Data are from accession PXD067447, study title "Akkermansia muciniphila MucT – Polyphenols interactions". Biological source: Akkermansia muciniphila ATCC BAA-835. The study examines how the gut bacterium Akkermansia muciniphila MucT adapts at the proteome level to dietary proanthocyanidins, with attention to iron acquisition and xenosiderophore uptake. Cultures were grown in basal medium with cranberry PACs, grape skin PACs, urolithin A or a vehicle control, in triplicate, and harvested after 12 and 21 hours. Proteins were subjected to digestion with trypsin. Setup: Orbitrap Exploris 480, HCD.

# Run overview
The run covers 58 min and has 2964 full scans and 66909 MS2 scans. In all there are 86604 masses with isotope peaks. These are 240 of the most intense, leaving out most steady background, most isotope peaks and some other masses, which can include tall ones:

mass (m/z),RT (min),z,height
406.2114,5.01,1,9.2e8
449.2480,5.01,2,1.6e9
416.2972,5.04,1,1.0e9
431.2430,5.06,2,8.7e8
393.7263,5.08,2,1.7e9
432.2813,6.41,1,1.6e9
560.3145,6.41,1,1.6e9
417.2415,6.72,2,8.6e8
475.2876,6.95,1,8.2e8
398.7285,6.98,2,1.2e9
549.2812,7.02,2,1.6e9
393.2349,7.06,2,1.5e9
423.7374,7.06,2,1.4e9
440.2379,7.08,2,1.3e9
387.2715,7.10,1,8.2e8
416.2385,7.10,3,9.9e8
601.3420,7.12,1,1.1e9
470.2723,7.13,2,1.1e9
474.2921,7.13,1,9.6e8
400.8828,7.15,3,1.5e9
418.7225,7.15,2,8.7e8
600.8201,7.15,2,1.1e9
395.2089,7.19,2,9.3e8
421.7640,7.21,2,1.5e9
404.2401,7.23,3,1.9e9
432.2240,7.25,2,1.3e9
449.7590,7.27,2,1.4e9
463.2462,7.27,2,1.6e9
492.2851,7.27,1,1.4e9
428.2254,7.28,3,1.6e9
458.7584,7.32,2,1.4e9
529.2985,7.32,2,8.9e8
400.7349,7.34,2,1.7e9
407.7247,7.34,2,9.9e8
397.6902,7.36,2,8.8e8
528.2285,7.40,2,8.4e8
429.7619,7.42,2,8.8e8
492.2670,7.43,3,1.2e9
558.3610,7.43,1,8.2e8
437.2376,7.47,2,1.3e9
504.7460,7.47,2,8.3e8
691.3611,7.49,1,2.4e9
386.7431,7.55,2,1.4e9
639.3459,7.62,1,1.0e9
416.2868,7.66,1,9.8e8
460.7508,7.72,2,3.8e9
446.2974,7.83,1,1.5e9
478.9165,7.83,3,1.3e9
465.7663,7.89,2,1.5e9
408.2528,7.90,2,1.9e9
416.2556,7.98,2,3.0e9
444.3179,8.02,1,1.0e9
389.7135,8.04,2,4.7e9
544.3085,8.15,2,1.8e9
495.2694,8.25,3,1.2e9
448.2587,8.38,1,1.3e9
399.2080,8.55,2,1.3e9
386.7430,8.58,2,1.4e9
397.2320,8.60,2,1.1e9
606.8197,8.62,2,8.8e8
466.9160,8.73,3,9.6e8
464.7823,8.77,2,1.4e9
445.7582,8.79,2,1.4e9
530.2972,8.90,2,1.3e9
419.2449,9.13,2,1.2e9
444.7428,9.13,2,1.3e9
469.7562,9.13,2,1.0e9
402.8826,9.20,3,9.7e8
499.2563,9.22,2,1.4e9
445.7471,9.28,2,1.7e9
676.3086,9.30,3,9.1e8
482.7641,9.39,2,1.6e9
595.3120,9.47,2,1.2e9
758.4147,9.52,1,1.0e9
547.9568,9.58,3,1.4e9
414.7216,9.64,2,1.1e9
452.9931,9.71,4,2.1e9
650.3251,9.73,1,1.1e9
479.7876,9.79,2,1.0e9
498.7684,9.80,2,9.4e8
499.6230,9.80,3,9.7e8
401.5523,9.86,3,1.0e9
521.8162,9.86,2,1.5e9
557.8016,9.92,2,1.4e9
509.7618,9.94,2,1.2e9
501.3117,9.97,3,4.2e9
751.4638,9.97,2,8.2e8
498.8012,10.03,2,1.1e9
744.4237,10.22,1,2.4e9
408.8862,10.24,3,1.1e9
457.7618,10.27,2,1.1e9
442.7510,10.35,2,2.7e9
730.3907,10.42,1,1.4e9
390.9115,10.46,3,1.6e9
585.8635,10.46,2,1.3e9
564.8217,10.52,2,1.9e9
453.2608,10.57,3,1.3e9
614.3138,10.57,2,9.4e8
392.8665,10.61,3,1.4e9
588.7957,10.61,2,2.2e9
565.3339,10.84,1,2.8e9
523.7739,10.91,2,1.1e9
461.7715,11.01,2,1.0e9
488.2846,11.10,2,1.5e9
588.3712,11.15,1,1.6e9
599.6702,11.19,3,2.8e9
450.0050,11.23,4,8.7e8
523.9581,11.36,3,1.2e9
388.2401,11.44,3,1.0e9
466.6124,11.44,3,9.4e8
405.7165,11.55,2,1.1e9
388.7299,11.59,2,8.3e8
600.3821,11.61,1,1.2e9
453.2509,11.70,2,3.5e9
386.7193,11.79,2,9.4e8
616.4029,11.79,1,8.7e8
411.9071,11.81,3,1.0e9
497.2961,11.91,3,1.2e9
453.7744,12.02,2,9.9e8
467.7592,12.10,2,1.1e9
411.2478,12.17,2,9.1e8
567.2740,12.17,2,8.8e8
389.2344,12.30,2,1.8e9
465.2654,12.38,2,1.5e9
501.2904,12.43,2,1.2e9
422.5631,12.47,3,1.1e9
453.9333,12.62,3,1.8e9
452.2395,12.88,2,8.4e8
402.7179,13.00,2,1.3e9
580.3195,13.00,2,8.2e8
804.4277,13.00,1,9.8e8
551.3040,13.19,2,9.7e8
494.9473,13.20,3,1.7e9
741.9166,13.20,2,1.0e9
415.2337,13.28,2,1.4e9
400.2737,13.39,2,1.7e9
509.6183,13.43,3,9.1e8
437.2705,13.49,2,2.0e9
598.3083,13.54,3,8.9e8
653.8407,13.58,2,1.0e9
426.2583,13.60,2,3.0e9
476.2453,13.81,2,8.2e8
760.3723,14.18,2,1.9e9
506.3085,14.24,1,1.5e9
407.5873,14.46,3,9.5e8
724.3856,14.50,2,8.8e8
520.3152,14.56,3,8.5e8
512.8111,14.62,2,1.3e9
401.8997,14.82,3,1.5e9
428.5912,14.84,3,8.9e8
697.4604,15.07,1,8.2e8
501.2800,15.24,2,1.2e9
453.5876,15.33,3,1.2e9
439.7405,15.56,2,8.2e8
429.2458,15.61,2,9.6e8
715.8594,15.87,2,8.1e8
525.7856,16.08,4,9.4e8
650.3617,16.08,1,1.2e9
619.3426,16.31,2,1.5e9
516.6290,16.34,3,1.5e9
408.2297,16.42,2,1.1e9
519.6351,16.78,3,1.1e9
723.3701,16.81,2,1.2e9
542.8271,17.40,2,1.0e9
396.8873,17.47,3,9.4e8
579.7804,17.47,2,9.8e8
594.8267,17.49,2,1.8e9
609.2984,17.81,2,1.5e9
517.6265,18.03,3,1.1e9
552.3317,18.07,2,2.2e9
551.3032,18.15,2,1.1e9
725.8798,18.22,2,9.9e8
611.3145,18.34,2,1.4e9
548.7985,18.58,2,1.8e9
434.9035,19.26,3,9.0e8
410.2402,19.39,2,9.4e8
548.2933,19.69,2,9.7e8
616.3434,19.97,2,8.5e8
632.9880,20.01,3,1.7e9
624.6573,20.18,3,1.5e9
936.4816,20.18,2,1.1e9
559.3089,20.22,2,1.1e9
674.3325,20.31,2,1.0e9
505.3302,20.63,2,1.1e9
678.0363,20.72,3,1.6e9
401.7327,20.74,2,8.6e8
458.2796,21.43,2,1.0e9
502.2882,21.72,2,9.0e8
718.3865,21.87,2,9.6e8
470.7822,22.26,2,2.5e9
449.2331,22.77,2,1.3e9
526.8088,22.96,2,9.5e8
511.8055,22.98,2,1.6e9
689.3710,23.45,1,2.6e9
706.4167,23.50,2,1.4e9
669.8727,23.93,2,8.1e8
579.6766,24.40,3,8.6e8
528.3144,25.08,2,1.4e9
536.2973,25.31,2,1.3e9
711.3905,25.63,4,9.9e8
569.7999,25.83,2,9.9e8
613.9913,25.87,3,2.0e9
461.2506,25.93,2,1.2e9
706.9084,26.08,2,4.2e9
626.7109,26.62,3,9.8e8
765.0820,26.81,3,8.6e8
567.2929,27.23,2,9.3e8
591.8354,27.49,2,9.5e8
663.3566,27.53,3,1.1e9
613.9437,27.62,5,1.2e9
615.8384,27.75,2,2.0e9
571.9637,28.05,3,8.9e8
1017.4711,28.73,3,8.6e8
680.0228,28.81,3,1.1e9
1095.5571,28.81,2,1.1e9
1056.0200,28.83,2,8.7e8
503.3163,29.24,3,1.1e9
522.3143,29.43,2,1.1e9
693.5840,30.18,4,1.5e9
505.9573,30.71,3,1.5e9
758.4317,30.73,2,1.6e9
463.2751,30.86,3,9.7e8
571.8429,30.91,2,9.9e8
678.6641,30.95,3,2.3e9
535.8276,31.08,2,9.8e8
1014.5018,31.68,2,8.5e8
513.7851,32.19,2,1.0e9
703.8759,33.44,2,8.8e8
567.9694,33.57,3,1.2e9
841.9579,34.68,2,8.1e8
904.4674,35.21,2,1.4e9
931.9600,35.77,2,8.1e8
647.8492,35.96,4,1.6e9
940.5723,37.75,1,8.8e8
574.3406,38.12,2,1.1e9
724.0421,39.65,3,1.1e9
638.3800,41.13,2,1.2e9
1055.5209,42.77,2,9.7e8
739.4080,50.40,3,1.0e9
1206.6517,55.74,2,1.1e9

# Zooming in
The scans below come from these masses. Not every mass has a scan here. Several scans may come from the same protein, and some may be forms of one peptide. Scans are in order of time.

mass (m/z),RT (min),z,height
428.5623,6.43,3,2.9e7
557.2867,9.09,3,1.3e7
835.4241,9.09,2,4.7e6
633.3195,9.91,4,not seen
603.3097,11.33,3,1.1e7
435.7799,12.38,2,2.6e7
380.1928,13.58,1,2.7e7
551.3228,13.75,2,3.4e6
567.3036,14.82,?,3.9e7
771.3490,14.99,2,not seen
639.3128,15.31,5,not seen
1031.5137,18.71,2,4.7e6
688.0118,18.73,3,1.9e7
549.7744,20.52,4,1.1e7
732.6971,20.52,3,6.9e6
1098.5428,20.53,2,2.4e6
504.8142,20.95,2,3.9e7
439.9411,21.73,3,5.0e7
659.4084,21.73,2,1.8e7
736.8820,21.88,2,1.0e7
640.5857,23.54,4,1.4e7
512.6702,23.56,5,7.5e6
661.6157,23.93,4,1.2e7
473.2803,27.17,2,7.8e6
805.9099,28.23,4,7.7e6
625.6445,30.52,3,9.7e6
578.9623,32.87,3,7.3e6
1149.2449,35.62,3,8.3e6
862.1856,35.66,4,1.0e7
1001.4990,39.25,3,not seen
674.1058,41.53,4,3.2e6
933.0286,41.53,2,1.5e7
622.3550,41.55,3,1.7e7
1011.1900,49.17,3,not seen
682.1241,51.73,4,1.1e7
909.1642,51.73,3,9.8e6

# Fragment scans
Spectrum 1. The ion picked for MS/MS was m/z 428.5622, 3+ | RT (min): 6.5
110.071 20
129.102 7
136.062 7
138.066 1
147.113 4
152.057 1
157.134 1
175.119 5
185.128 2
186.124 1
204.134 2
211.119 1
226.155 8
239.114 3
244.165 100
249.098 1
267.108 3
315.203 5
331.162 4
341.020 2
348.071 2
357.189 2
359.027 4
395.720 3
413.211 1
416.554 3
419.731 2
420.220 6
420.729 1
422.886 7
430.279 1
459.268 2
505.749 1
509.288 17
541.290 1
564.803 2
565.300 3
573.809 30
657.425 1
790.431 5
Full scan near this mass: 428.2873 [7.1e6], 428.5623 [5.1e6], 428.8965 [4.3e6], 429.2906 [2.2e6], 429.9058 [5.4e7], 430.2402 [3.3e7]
Shortlist:
* HEARPPHQGVR [99%]
Peak labels:
573.809: y10^2
110.071: imm. H
509.288: y9^2
422.886: precursor-17^3
175.119: y1
790.431: y7
565.300: y10-17^2
395.720: y7^2
267.108: b2
239.114: a2
564.803: y10-18^2
357.189: EAR internal
459.268: y4
249.098: b2-18
413.211: b7^2
505.749: b9^2

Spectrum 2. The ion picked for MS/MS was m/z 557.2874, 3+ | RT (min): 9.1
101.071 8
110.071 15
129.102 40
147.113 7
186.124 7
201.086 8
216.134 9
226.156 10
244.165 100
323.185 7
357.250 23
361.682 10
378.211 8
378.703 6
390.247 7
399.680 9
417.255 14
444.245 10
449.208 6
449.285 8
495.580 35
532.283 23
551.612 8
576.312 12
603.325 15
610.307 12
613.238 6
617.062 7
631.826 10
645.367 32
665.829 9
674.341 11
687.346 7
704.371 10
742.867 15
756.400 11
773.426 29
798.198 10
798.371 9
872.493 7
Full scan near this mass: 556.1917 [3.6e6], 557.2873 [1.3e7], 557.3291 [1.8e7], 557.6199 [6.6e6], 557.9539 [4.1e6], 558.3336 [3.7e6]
Shortlist:
* GKHQSEMVQLDKNR [99%]
Peak labels:
495.580: y12^3
645.367: y5
773.426: y6
532.283: y4
110.071: imm. H
742.867: y12^2
417.255: y3
610.307: y10^2
756.400: y6-17
674.341: y11^2
399.680: b7^2
665.829: y11-17^2
101.071: imm. Q
378.211: y6-18^2
551.612: precursor-17^3
323.185: b3
872.493: y7
186.124: b2
378.703: y6-17^2
449.208: b8^2

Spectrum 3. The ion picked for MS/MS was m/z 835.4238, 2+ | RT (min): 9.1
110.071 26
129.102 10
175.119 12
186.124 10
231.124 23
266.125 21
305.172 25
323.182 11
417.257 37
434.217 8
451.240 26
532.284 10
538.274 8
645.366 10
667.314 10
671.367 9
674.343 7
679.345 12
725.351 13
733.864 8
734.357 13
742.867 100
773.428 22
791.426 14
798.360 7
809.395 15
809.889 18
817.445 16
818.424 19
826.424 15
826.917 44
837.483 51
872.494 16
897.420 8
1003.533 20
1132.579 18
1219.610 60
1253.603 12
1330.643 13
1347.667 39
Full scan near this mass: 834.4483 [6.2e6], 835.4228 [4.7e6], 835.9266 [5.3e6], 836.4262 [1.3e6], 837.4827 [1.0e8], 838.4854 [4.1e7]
The same neutral mass as scan 2, in a different charge state and at about the same time. Recurring here: scan 2's b3, y3, y4, y5, y6, y7, y11^2 and y12^2.
Shortlist:
* GKHQSEMVQLDKNR [99%]
Peak labels:
742.867: y12^2
1219.610: y10
826.917: precursor-17^2
1347.667: y11
417.257: y3
110.071: imm. H
451.240: b4
305.172: b3-18
773.428: y6
266.125: HQ internal
1003.533: y8
1132.579: y9
872.494: y7
826.424: precursor-18^2
734.357: y12-17^2
1330.643: y11-17
1253.603: b11
175.119: y1
323.182: b3
667.314: b6
532.284: y4
186.124: b2
645.366: y5
897.420: b8
434.217: b4-17
733.864: y12-18^2
538.274: b5
798.360: b7
674.343: y11^2

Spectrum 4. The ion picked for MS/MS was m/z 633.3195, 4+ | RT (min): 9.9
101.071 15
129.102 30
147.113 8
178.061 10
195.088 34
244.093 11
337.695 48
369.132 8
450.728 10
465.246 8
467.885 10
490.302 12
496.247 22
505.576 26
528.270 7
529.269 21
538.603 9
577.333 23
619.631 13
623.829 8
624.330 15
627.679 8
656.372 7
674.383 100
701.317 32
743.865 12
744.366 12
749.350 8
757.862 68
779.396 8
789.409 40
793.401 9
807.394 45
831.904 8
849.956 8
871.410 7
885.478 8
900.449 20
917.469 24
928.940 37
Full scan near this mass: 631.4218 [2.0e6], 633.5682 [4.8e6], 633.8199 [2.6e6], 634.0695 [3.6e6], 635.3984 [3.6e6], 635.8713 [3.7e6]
Shortlist:
* GHC(pam)SYNRKPSAELVQDPSGGTKK [40%]
Peak labels:
674.383: y7
757.862: b13^2
337.695: y7^2
807.394: b14^2
789.409: y8
928.940: b16^2
195.088: b2
701.317: b12^2
129.102: y1-18
505.576: b13^3
917.469: y9
577.333: y6
900.449: y9-17
101.071: imm. Q
619.631: b16^3
490.302: y5
244.093: QD internal
467.885: b12^3
450.728: y9-17^2
538.603: b14^3
749.350: b13-17^2
779.396: y21^3
369.132: b3
147.113: y1
656.372: y7-18

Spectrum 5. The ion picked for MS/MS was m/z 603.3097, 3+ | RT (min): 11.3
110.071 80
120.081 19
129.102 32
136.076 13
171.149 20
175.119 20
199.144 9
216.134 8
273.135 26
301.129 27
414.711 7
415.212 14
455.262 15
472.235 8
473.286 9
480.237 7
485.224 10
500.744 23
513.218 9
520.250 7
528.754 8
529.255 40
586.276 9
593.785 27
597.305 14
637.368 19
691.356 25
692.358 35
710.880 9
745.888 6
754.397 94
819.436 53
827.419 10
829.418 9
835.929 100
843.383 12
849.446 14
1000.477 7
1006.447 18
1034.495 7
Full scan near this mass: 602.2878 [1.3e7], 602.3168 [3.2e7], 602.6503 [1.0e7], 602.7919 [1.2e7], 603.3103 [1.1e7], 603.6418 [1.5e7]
Shortlist:
* HYSGTRKEPDYLVSR [99%]
Peak labels:
835.929: y14^2
754.397: y13^2
110.071: imm. H
301.129: b2
273.135: a2
175.119: y1
637.368: y5
597.305: precursor-18^3
849.446: y7
136.076: imm. Y
827.419: y14-17^2
586.276: b10^2
710.880: y12^2
520.250: b9-17^2
480.237: b8^2
745.888: y13-17^2

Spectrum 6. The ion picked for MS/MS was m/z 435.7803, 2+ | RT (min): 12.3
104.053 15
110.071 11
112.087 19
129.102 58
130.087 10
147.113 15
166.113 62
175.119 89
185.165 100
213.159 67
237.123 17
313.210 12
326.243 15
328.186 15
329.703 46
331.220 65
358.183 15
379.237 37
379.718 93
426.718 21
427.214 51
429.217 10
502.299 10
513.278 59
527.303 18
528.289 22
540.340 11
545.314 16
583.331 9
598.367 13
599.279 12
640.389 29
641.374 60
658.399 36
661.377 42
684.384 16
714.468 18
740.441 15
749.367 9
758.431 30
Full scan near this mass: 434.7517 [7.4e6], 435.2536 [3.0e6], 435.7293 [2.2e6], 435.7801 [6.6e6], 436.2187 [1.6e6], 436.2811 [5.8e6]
Shortlist:
* LVIVDRR [99%]
Peak labels:
185.165: a2
175.119: y1
213.159: b2
331.220: y2
641.374: y5-17
329.703: y5^2
379.237: y6^2
658.399: y5
640.389: y5-18
528.289: y4-17
112.087: imm. R-17
527.303: y4-18
545.314: y4
326.243: b3
740.441: y6-17
328.186: IVD internal
313.210: y2-18
540.340: b5
429.217: y3-17

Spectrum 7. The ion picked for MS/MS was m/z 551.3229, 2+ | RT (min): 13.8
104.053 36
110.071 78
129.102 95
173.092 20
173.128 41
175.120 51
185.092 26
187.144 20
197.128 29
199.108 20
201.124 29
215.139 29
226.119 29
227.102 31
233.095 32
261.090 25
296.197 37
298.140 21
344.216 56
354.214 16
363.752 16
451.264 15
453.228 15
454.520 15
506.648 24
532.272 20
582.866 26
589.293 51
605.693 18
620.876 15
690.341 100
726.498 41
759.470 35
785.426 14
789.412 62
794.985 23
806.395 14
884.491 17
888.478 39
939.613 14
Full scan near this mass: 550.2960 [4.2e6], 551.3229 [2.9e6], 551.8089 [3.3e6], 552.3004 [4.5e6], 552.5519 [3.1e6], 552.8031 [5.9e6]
Shortlist:
* TVVDSGLVRR [90%]
Peak labels:
344.216: y6^2
175.120: y1
173.128: a2
201.124: b2
884.491: y8-17
451.264: y8^2
785.426: y7-17

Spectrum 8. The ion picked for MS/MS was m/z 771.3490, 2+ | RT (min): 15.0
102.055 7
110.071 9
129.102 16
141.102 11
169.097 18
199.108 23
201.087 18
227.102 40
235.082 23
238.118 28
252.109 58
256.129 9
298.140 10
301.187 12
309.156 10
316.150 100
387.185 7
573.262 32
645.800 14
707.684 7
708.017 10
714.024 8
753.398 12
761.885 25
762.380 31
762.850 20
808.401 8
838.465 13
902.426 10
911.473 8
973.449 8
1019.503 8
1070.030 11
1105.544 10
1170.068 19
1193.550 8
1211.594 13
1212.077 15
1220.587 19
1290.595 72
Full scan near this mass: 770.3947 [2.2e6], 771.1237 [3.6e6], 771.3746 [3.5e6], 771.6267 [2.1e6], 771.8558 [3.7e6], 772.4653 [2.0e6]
Shortlist:
* NHPGYATLDGPEDR [90%]
Peak labels:
1290.595: y12
252.109: b2
573.262: y5
235.082: b2-17
645.800: y12^2
902.426: y8
110.071: imm. H
973.449: y9
1193.550: y11
102.055: imm. E
387.185: TLDG internal

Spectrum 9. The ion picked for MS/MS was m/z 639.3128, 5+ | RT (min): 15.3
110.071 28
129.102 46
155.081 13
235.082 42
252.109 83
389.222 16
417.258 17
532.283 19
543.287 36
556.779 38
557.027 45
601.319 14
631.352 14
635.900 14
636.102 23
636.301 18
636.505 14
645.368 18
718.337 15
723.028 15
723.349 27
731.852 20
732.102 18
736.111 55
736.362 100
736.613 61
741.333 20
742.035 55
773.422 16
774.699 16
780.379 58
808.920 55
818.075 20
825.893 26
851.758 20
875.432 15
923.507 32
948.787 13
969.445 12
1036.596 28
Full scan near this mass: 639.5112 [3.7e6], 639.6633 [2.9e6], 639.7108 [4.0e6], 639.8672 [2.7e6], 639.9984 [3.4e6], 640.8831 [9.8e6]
Compared with scan 2, the neutral mass is about 1522.69 Da heavier. The peaks in common include scan 2's y3, y4, y5 and y6.
Shortlist:
* NHPGYATLDGPEDRGKHQSEMVQLDKNR [90%]
Peak labels:
252.109: b2
780.379: y20^3
742.035: y19^3
235.082: b2-17
110.071: imm. H
636.102: precursor-17^5 isotope
818.075: y21^3
741.333: b7
851.758: y22^3
532.283: y4
645.368: y5
636.301: precursor-17^5 2nd isotope
417.258: y3
773.422: y6
723.028: y18^3
875.432: y23^3
636.505: precursor-17^5 3rd isotope
635.900: precursor-17^5
948.787: y25^3
969.445: b9

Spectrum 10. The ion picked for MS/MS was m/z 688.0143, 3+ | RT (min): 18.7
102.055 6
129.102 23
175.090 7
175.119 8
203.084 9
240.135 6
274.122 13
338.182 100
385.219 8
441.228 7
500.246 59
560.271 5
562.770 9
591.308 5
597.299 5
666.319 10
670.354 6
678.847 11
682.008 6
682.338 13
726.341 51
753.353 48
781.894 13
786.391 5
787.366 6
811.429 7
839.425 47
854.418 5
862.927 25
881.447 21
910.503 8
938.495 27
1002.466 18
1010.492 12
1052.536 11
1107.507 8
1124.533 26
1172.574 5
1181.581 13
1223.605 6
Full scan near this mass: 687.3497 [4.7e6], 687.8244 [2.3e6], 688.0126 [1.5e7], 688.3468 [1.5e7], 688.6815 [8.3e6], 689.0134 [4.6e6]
Shortlist:
* RLDDPELVNEKSNVDYR [99%]
Peak labels:
338.182: y2
500.246: b4
726.341: b6
753.353: y6
839.425: b7
938.495: b8
1124.533: y9
862.927: b15^2
881.447: y7
1181.581: b10
682.338: precursor-17^3
781.894: y13^2
1010.492: y8
1052.536: b9
666.319: y5
562.770: y9^2
1107.507: y9-17
910.503: a8
385.219: b3
175.119: y1
811.429: a7
441.228: y7^2
682.008: precursor-18^3
1223.605: y10
102.055: imm. E
854.418: b15-17^2
597.299: b5
Likely co-fragmented peptide: AMAVSETAWGSHK [z=2] - b2 203.084, b3 274.122, y7 786.391, y9 1002.466, y11 1172.574

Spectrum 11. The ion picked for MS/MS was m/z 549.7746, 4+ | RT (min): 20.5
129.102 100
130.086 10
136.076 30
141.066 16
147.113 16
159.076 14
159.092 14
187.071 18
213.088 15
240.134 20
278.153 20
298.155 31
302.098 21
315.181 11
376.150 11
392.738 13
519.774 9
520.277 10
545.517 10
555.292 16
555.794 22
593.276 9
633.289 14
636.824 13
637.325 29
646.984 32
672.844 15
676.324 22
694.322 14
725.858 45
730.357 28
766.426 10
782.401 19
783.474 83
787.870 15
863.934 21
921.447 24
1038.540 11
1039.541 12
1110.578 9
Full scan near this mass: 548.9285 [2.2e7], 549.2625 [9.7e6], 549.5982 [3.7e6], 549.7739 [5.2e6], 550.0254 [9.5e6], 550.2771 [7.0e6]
Shortlist:
* KEPDYLVSRDNGKTWEMK [99%]
Peak labels:
129.102: y1-18
725.858: y12^2
646.984: y16^3
136.076: imm. Y
921.447: y15^2
676.324: y11^2
863.934: y14^2
278.153: y2
240.134: b2-18
782.401: y13^2
147.113: y1
159.092: imm. W
633.289: b5
694.322: y5
376.150: PDY internal
130.086: y1-17
545.517: precursor-17^4
593.276: y4

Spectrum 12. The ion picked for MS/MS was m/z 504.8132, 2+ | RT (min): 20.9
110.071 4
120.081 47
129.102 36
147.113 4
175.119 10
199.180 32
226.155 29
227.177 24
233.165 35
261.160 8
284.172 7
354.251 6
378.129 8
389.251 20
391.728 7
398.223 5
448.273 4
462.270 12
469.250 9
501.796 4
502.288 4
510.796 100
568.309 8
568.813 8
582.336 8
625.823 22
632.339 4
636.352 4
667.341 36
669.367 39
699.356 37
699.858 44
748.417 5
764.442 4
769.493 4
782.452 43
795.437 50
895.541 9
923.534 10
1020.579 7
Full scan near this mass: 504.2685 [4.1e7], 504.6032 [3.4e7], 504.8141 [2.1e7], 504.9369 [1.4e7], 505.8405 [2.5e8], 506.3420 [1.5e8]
Shortlist:
* ILISLGQHK [99%]
Peak labels:
782.452: y7
669.367: y6
129.102: y1-18
199.180: a2
227.177: b2
469.250: y4
895.541: y8
582.336: y5
284.172: y2
391.728: y7^2
764.442: y7-18
110.071: imm. H
147.113: y1
448.273: y8^2
Likely co-fragmented peptide: LFDDPKKYDLTR [z=3] - y1 175.119, b2 261.160, y3 389.251, y5 667.341, y6 795.437, y7 923.534, y8 1020.579

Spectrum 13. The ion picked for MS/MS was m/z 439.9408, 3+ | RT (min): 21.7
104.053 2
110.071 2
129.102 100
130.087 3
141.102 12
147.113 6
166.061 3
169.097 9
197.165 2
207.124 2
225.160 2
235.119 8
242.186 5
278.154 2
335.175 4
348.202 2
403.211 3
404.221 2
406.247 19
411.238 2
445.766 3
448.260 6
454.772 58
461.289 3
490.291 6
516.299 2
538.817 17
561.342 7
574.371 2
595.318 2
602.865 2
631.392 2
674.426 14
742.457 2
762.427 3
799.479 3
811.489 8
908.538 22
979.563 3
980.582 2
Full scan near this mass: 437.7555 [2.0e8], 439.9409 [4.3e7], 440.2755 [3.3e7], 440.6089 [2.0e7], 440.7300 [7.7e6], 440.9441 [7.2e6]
Shortlist:
* LKPAPHLLLGMK [99%]
Peak labels:
129.102: y1-18
454.772: y8^2
908.538: y8
406.247: y7^2
538.817: y10^2
674.426: y6
141.102: PA-28 internal
169.097: PA internal
235.119: PH internal
811.489: y7
561.342: y5
490.291: y9^2
147.113: y1
448.260: y4
242.186: b2
335.175: y3
403.211: PAPH internal
130.087: y1-17
461.289: PHLL internal
574.371: PHLLL internal
104.053: imm. M
631.392: PHLLLG internal
225.160: b2-17
110.071: imm. H
348.202: PHL internal
602.865: y11^2
278.154: y2
207.124: PH-28 internal

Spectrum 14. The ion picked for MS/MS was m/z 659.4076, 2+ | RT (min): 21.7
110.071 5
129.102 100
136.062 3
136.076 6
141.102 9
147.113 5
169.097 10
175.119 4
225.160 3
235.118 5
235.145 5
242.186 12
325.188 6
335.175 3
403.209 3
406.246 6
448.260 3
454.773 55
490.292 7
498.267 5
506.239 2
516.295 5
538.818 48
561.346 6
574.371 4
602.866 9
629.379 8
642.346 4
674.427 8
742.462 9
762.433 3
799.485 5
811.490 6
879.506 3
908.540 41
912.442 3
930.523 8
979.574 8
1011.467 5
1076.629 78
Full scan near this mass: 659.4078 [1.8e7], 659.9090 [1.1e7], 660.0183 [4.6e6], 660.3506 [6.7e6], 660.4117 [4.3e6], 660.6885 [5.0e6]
The same neutral mass as scan 13, in a different charge state and at about the same time. Shared peaks include that scan's y6, y7, y7^2, y8, y8^2, y9^2, y10^2 and y11^2.
Shortlist:
* LKPAPHLLLGMK [99%]
Peak labels:
129.102: y1-18
1076.629: y10
454.773: y8^2
538.818: y10^2
908.540: y8
242.186: b2
169.097: PA internal
141.102: PA-28 internal
602.866: y11^2
979.574: y9
629.379: PAPHLL internal
674.427: y6
490.292: y9^2
406.246: y7^2
561.346: y5
811.490: y7
110.071: imm. H
147.113: y1
516.295: PAPHL internal
235.118: PH internal
574.371: PHLLL internal
448.260: y4
335.175: y3
225.160: b2-17
403.209: PAPH internal

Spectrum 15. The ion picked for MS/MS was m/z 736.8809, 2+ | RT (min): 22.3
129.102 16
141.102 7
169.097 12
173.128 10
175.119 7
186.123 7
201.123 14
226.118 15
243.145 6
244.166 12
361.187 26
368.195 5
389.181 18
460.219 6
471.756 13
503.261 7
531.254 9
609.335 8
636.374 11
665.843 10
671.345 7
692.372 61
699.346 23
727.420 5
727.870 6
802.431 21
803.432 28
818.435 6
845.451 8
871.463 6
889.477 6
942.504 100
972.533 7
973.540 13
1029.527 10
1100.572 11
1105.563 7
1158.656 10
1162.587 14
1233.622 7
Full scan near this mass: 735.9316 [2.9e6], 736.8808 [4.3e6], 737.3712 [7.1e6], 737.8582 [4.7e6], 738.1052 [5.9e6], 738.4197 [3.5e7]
Shortlist:
* AAPAGYPPNYGGIPK [99%]
Peak labels:
942.504: y9
389.181: PAGY internal
129.102: y1-18
226.118: PAG internal
1162.587: y11
471.756: y9^2
244.166: y2
665.843: y13^2
531.254: b6
845.451: y8
1233.622: y12
1105.563: y10
503.261: a6
727.870: precursor-18^2
368.195: b5

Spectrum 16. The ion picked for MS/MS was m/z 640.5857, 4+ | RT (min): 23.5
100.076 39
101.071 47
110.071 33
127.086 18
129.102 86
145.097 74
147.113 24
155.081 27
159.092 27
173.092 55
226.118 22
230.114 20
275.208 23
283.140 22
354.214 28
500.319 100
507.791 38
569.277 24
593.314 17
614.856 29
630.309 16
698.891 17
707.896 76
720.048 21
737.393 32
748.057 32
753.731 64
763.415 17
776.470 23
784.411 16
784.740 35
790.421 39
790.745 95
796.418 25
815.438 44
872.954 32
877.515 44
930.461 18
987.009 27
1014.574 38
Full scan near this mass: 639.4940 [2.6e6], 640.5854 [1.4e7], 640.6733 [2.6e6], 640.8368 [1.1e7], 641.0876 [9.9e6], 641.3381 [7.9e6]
Shortlist:
* ATQTGKDLDSQWTIHTYIPQKK [99%]
Peak labels:
500.319: y4
129.102: y1-18
707.896: y11^2
145.097: a2
753.731: y19^3
173.092: b2
101.071: imm. Q
877.515: y7
507.791: y8^2
1014.574: y8
110.071: imm. H
872.954: y14^2
614.856: y10^2
354.214: PQK internal
159.092: imm. W
155.081: b2-18
987.009: y16^2
796.418: y20^3
147.113: y1
275.208: y2
776.470: y6
226.118: PQ internal
283.140: b3-18
720.048: y18^3
230.114: TQ internal
930.461: b9
763.415: y12-17^2
698.891: y11-18^2

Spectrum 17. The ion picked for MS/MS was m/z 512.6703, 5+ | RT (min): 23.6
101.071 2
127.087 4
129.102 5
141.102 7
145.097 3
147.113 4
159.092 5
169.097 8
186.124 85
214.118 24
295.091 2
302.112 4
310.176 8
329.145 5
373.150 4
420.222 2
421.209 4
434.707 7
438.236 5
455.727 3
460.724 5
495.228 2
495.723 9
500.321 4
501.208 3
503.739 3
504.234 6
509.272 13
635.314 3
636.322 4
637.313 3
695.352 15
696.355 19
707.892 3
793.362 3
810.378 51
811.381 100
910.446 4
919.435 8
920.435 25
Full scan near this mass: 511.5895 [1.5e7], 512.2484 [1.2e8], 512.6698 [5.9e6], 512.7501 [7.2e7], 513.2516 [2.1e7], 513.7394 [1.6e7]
The same neutral mass as scan 16, in a different charge state and at about the same time. Shared peaks include scan 16's y1, y4 and y11^2.
Shortlist:
* ATQTGKDLDSQWTIHTYIPQKK [60%]
Peak labels:
509.272: precursor-17^5
129.102: y1-18
159.092: imm. W
500.321: y4
147.113: y1
707.892: y11^2
145.097: a2
101.071: imm. Q
Likely co-fragmented peptide: NVDWAQYK [z=2] - b2 214.118, y2 310.176, b3 329.145, y3 438.236, y5 695.352, y6 810.378

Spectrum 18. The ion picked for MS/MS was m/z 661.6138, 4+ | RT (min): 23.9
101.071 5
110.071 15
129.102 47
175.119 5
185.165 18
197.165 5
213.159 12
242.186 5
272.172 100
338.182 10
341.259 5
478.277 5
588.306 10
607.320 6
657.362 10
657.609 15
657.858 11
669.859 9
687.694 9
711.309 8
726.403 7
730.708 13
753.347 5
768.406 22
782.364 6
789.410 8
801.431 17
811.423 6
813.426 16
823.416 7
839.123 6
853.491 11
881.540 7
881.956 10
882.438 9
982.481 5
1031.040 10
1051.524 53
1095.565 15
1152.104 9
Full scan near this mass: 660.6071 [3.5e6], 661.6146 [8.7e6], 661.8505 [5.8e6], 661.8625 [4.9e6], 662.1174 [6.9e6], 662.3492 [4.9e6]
Compared with scan 10, this peptide measures about 581.41 Da heavier. The peaks in common include scan 10's y1, y2 and y6.
Shortlist:
* VLQIKRLDDPELVNEKSNVDYR [90%]
Peak labels:
768.406: y19^3
185.165: a2
1095.565: y18^2
730.708: y18^3
213.159: b2
338.182: y2
1152.104: y19^2
175.119: y1
101.071: imm. Q
753.347: y6
Likely co-fragmented peptide: GLVAHECILDPR [z=2] - y2 272.172, b5 478.277, b6 607.320, b8 823.416, y8 982.481, b10 1051.524

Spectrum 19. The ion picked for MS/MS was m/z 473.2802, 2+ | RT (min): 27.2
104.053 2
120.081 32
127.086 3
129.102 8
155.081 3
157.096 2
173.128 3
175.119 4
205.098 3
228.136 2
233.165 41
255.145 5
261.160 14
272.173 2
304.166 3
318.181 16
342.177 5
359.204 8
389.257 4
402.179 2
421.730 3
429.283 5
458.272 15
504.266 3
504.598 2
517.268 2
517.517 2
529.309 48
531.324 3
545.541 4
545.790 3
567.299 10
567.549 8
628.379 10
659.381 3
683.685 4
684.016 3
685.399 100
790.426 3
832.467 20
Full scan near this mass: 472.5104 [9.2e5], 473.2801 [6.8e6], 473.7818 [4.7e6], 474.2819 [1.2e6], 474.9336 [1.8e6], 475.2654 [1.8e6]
Shortlist:
* LFGVAVSPR [99%]
Peak labels:
685.399: y7
529.309: y5
233.165: a2
120.081: imm. F
832.467: y8
318.181: b3
458.272: y4
261.160: b2
628.379: y6
359.204: y3
129.102: GV-28 internal
255.145: y2-17
342.177: y3-17
175.119: y1
304.166: FGV internal
205.098: FG internal
272.173: y2
157.096: GV internal
228.136: GVA internal

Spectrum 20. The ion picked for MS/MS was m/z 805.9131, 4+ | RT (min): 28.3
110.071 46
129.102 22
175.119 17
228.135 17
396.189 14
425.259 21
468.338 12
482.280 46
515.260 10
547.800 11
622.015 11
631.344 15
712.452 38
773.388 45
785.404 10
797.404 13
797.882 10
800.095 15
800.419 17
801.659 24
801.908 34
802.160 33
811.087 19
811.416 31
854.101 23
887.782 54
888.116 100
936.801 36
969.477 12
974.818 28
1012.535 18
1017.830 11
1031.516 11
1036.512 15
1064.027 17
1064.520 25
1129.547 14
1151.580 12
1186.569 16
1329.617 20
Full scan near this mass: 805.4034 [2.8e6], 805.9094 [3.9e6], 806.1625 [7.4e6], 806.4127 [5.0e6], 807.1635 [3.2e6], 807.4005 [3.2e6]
Shortlist:
* RVIVPFHNMGGGTKFHISDDGGLTWHVSR [90%]
Peak labels:
482.280: b8^2
110.071: imm. H
712.452: b6
801.908: precursor-17^4 isotope
802.160: precursor-17^4 2nd isotope
1064.520: y20^2 isotope
801.659: precursor-17^4
425.259: b7^2
1329.617: y12
1012.535: y9
175.119: y1
228.135: GGL internal
1064.027: y20^2
1186.569: y22^2
631.344: b17^3
1129.547: y21^2
468.338: b4
969.477: y17-18^2
547.800: b9^2
785.404: y6

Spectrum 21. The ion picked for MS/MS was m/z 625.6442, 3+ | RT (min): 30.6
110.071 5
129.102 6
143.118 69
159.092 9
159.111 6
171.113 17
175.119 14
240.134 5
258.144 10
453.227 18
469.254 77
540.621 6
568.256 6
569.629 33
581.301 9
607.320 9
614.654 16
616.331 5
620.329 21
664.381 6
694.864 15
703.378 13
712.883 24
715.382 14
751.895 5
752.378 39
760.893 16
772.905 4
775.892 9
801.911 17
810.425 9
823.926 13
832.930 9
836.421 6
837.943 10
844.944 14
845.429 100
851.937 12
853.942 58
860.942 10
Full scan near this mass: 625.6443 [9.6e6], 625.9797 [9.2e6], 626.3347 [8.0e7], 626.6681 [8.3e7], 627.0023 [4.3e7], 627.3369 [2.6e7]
Shortlist:
* SGWDPYRGMDTLHLVK [60%]
Peak labels:
715.382: y12^2
159.092: imm. W
129.102: y1-18
110.071: imm. H
772.905: y13^2

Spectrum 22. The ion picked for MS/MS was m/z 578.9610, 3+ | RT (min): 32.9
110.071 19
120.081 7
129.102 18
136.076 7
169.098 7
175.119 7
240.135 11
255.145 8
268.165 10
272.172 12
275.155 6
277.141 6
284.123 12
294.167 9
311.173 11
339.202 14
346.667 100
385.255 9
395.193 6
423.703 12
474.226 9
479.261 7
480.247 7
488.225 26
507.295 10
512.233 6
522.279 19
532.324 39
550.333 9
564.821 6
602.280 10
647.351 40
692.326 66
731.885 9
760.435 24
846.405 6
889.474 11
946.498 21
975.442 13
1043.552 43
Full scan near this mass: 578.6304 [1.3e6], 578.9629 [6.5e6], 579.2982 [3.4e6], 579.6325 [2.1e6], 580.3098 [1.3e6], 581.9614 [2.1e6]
Shortlist:
* HRWPDPGELDFLPR [99%]
Peak labels:
346.667: b5^2
692.326: b5
1043.552: y9
647.351: y5
532.324: y4
488.225: b8^2
760.435: y6
946.498: y8
110.071: imm. H
522.279: y9^2
975.442: b8
272.172: y2
423.703: b7^2
284.123: PGE internal
889.474: y7
602.280: b10^2
294.167: b2
385.255: y3
255.145: y2-17
175.119: y1
120.081: imm. F
480.247: b3
512.233: PGELD internal
277.141: b2-17
395.193: b6^2
846.405: b7

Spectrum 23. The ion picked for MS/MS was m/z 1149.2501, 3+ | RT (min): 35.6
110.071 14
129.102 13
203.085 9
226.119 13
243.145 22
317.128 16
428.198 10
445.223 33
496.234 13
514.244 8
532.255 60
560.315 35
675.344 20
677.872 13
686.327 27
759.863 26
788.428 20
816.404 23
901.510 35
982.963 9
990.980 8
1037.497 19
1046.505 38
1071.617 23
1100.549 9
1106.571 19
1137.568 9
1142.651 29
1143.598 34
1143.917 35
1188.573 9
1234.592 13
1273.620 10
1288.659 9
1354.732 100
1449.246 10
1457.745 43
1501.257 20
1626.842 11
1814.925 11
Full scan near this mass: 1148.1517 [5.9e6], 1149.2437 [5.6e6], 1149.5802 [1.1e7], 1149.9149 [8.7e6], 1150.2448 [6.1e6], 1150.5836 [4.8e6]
Shortlist:
* MANKSPNGASYIHFISTGSQPDAGILLDTVNAR [99%]
Peak labels:
1354.732: y13
532.255: b5
1457.745: y28^2
1046.505: b20^2
901.510: y8
560.315: y5
445.223: b4
1142.651: y11
686.327: b13^2
759.863: b14^2
816.404: b15^2
1071.617: y10
243.145: NK internal
675.344: y6
1501.257: y29^2
788.428: y7
1037.497: b20-18^2
1106.571: y21^2
317.128: b3
110.071: imm. H
1234.592: b12
226.119: QP internal
677.872: y13^2
1814.925: y18
1626.842: y16
428.198: b4-17
203.085: b2
514.244: b5-18

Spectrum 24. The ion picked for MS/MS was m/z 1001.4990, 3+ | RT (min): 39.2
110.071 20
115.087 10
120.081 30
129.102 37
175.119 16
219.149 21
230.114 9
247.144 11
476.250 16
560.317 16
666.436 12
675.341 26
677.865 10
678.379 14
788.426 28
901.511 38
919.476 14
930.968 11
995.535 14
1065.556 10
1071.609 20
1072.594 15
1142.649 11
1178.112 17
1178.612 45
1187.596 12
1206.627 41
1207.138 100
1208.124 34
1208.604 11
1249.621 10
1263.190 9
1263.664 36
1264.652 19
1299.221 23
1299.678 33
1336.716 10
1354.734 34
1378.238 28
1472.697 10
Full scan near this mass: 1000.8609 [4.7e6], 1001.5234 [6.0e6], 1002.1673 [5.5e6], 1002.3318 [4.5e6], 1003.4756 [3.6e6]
Compared with scan 23, the neutral mass is about 443.25 Da lighter. Shared peaks include scan 23's y5, y6, y7, y8, y10, y11, y13 and y13^2.
Shortlist:
* SPN(deam)GASYIHFISTGSQPDAGILLDTVNAR [55%]
* SPNGASYIHFISTGSQ(deam)PDAGILLDTVNAR [25%]
* SPNGASYIHFISTGSQPDAGILLDTVNAR with an M+1 precursor [10%]
The 1 Da shift has two readings: isotope or deamidation.
Peak labels, assuming the first:
901.511: y8
1354.734: y13
120.081: imm. F
788.426: y7
675.341: y6
1071.609: y10
110.071: imm. H
560.317: y5
175.119: y1
1142.649: y11
677.865: y13^2
1336.716: y13-18

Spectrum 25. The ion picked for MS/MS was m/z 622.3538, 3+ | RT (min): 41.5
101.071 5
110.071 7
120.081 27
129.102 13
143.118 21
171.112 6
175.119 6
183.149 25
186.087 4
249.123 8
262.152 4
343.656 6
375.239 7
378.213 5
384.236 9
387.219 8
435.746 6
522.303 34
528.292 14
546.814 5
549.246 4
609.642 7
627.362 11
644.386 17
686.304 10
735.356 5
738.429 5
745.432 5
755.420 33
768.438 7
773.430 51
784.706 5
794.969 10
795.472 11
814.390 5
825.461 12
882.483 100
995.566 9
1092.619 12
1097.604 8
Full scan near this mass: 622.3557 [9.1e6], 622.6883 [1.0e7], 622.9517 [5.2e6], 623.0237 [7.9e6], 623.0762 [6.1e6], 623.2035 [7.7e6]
Shortlist:
* EFIRVQPIGGFVFLSR [99%]
Peak labels:
882.483: y8
773.430: b6
522.303: y4
755.420: b6-18
120.081: imm. F
143.118: IG-28 internal
528.292: b4-18
825.461: y7
1092.619: y10
627.362: b5-18
795.472: y14^2 isotope
794.969: y14^2
384.236: RVQ internal
995.566: y9
1097.604: b10
387.219: b6^2
249.123: a2
375.239: y3
768.438: y6
175.119: y1
171.112: IG internal
435.746: b7^2
378.213: b6-18^2
745.432: a6
101.071: imm. Q
546.814: y10^2
738.429: y13^2
262.152: y2

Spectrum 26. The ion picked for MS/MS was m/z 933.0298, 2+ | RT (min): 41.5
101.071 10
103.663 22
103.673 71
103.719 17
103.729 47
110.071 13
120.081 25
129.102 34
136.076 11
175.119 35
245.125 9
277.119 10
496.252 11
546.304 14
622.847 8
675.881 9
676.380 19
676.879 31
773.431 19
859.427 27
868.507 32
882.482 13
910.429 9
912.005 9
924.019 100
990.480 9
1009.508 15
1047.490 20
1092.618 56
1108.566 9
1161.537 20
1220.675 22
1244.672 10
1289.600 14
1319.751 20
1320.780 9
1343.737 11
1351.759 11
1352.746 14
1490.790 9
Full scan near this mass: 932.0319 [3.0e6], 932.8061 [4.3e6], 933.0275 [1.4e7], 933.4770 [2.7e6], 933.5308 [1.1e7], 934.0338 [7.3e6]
Same neutral mass as scan 25, in a different charge state and at about the same time. Recurring here: that scan's b6, y1, y8 and y10.
Shortlist:
* EFIRVQPIGGFVFLSR [99%]
Peak labels:
924.019: precursor-18^2
1092.618: y10
175.119: y1
868.507: y15^2
120.081: imm. F
1220.675: y11
1319.751: y12
773.431: b6
546.304: b4
882.482: y8
1343.737: b12
101.071: imm. Q
1244.672: b11
277.119: b2
245.125: y2-17
622.847: b11^2

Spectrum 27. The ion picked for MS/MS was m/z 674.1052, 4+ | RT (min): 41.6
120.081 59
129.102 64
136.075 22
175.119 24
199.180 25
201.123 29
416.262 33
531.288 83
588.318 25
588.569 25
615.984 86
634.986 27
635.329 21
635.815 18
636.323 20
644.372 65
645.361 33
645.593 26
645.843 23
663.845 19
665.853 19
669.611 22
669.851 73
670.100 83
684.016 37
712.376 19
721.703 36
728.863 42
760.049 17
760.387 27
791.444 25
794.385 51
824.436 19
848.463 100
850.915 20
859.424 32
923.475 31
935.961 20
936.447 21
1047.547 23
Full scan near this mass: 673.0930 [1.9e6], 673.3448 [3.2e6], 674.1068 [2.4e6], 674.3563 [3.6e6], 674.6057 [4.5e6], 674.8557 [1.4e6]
Shortlist: not identified

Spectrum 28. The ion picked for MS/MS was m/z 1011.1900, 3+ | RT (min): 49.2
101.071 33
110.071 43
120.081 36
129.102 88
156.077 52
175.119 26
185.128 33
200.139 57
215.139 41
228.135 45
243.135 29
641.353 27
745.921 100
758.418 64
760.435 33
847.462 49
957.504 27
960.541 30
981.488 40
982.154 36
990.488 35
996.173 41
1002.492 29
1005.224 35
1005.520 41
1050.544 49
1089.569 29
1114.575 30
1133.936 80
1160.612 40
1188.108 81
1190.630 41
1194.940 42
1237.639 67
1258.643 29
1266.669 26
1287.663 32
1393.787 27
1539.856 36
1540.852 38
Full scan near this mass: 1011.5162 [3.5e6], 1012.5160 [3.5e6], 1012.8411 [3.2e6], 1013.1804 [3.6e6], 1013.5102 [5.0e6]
Shortlist:
* LAEGSVVFQGEHFVAAEVAELSGKAVETR with an M+1 precursor [90%]
Peak labels:
1188.108: y22^2
1237.639: y23^2
1050.544: y20^2
847.462: y8
110.071: imm. H
1160.612: y11
120.081: imm. F
101.071: imm. Q
185.128: b2
760.435: y7
960.541: y9
1114.575: y21^2
1089.569: y10
957.504: y18^2
175.119: y1

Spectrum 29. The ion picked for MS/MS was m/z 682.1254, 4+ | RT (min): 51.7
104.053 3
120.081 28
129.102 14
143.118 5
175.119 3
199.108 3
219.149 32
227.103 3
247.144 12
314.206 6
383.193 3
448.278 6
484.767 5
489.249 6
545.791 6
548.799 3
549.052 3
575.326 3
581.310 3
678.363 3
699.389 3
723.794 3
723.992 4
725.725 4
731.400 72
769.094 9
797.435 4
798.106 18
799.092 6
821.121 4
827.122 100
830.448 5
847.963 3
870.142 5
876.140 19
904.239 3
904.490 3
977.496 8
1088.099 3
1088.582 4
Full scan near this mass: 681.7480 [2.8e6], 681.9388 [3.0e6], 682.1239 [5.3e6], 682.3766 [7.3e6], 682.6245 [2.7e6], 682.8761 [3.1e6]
Shortlist:
* VFSSLPIEEIRGELMEALRVPSPR [90%]
Peak labels:
827.122: y22^3
731.400: y19^3
219.149: a2
120.081: imm. F
876.140: y23^3
798.106: y21^3
247.144: b2
769.094: y20^3
448.278: y8^2
797.435: y14-17^2
104.053: imm. M
575.326: y15^3
175.119: y1
699.389: y12^2

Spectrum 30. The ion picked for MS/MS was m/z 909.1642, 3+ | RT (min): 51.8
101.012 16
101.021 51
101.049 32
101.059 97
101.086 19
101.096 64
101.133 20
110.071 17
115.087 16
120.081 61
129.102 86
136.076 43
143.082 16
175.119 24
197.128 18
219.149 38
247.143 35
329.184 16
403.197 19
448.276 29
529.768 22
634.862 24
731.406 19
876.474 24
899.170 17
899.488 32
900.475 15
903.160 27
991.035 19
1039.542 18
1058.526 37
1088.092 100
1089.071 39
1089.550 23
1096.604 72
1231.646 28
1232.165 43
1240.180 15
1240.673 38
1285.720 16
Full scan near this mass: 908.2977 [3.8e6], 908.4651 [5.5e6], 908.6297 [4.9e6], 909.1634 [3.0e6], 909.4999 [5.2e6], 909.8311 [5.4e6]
Same neutral mass as scan 29, in a different charge state and at about the same time. Shared peaks include scan 29's b2, y1 and y8^2.
Shortlist:
* VFSSLPIEEIRGELMEALRVPSPR [60%]
Peak labels:
1088.092: y19-17^2
1096.604: y19^2
120.081: imm. F
219.149: a2
1240.673: y22^2 isotope
247.143: b2
448.276: y8^2
1231.646: y22-17^2
903.160: precursor-18^3
175.119: y1
634.862: y11^2
403.197: b4-18
1039.542: y18-17^2
1240.180: y22^2

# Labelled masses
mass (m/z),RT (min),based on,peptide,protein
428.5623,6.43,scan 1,HEARPPHQGVR,exo-alpha-sialidase (B2ULI1)
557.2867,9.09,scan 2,GKHQSEMVQLDKNR,exo-alpha-sialidase (B2ULI1)
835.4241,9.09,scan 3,GKHQSEMVQLDKNR,exo-alpha-sialidase (B2ULI1)
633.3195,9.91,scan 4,GHC(pam)SYNRKPSAELVQDPSGGTKK (only a guess),"exo-alpha-sialidase (B2ULI1), if the peptide is right"
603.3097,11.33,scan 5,HYSGTRKEPDYLVSR,exo-alpha-sialidase (B2ULI1)
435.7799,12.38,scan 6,LVIVDRR,exo-alpha-sialidase (B2ULI1)
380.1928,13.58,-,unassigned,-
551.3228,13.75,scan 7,TVVDSGLVRR,Helicase ATP-dependent domain protein (B2UM09)
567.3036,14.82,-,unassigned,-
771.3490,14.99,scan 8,NHPGYATLDGPEDR,exo-alpha-sialidase (B2ULI1)
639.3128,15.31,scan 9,NHPGYATLDGPEDRGKHQSEMVQLDKNR,exo-alpha-sialidase (B2ULI1)
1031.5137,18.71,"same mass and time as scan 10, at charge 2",RLDDPELVNEKSNVDYR,exo-alpha-sialidase (B2ULI1)
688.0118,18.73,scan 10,RLDDPELVNEKSNVDYR,exo-alpha-sialidase (B2ULI1)
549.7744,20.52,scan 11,KEPDYLVSRDNGKTWEMK,exo-alpha-sialidase (B2ULI1)
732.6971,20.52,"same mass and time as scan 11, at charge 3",KEPDYLVSRDNGKTWEMK,exo-alpha-sialidase (B2ULI1)
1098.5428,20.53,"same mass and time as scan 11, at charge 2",KEPDYLVSRDNGKTWEMK,exo-alpha-sialidase (B2ULI1)
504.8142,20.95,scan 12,ILISLGQHK,exo-alpha-sialidase (B2ULI1)
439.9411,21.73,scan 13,LKPAPHLLLGMK,exo-alpha-sialidase (B2ULI1)
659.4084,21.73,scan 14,LKPAPHLLLGMK,exo-alpha-sialidase (B2ULI1)
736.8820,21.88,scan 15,AAPAGYPPNYGGIPK,exo-alpha-sialidase (B2ULI1)
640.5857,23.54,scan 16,ATQTGKDLDSQWTIHTYIPQKK,exo-alpha-sialidase (B2ULI1)
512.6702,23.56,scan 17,ATQTGKDLDSQWTIHTYIPQKK (uncertain),"exo-alpha-sialidase (B2ULI1), if the peptide is right"
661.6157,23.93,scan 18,VLQIKRLDDPELVNEKSNVDYR,exo-alpha-sialidase (B2ULI1)
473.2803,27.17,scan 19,LFGVAVSPR,Helicase ATP-dependent domain protein (B2UM09)
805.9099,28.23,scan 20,RVIVPFHNMGGGTKFHISDDGGLTWHVSR,exo-alpha-sialidase (B2ULI1)
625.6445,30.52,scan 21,SGWDPYRGMDTLHLVK (uncertain),"Helicase ATP-dependent domain protein (B2UM09), if the peptide is right"
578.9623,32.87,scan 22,HRWPDPGELDFLPR,Helicase ATP-dependent domain protein (B2UM09)
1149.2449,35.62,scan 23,MANKSPNGASYIHFISTGSQPDAGILLDTVNAR,exo-alpha-sialidase (B2ULI1)
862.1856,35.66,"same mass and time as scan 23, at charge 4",MANKSPNGASYIHFISTGSQPDAGILLDTVNAR,exo-alpha-sialidase (B2ULI1)
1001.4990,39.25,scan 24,SPN(deam)GASYIHFISTGSQPDAGILLDTVNAR (uncertain),exo-alpha-sialidase (B2ULI1)
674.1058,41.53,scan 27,unassigned,-
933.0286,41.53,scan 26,EFIRVQPIGGFVFLSR,exo-alpha-sialidase (B2ULI1)
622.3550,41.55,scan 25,EFIRVQPIGGFVFLSR,exo-alpha-sialidase (B2ULI1)
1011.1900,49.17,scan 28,LAEGSVVFQGEHFVAAEVAELSGKAVETR with an M+1 precursor,Helicase ATP-dependent domain protein (B2UM09)
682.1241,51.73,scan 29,VFSSLPIEEIRGELMEALRVPSPR,Helicase ATP-dependent domain protein (B2UM09)
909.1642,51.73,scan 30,VFSSLPIEEIRGELMEALRVPSPR (uncertain),"Helicase ATP-dependent domain protein (B2UM09), if the peptide is right"

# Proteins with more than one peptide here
- Scans 1, 2, 3, 5, 6, 8, 9, 10, 11, 12, 13, 14, 15, 16, 18, 20, 23, 24, 25 and 26: 17 peptides of exo-alpha-sialidase (Amuc_1547, B2ULI1). These scans cover residues 52-90, 103-118, 165-193, 201-211, 333-369, 374-380, 388-409, 433-454, 515-526 and 561-593 of its 595 residues. Scans 4 and 17 may belong here too.
- Scans 7, 19, 22, 28 and 29: 5 peptides of Helicase ATP-dependent domain protein (Amuc_1633, B2UM09). These scans cover residues 2-25, 300-309, 579-607, 790-798 and 846-859 of its 861 residues. Scans 21 and 30 may belong here too.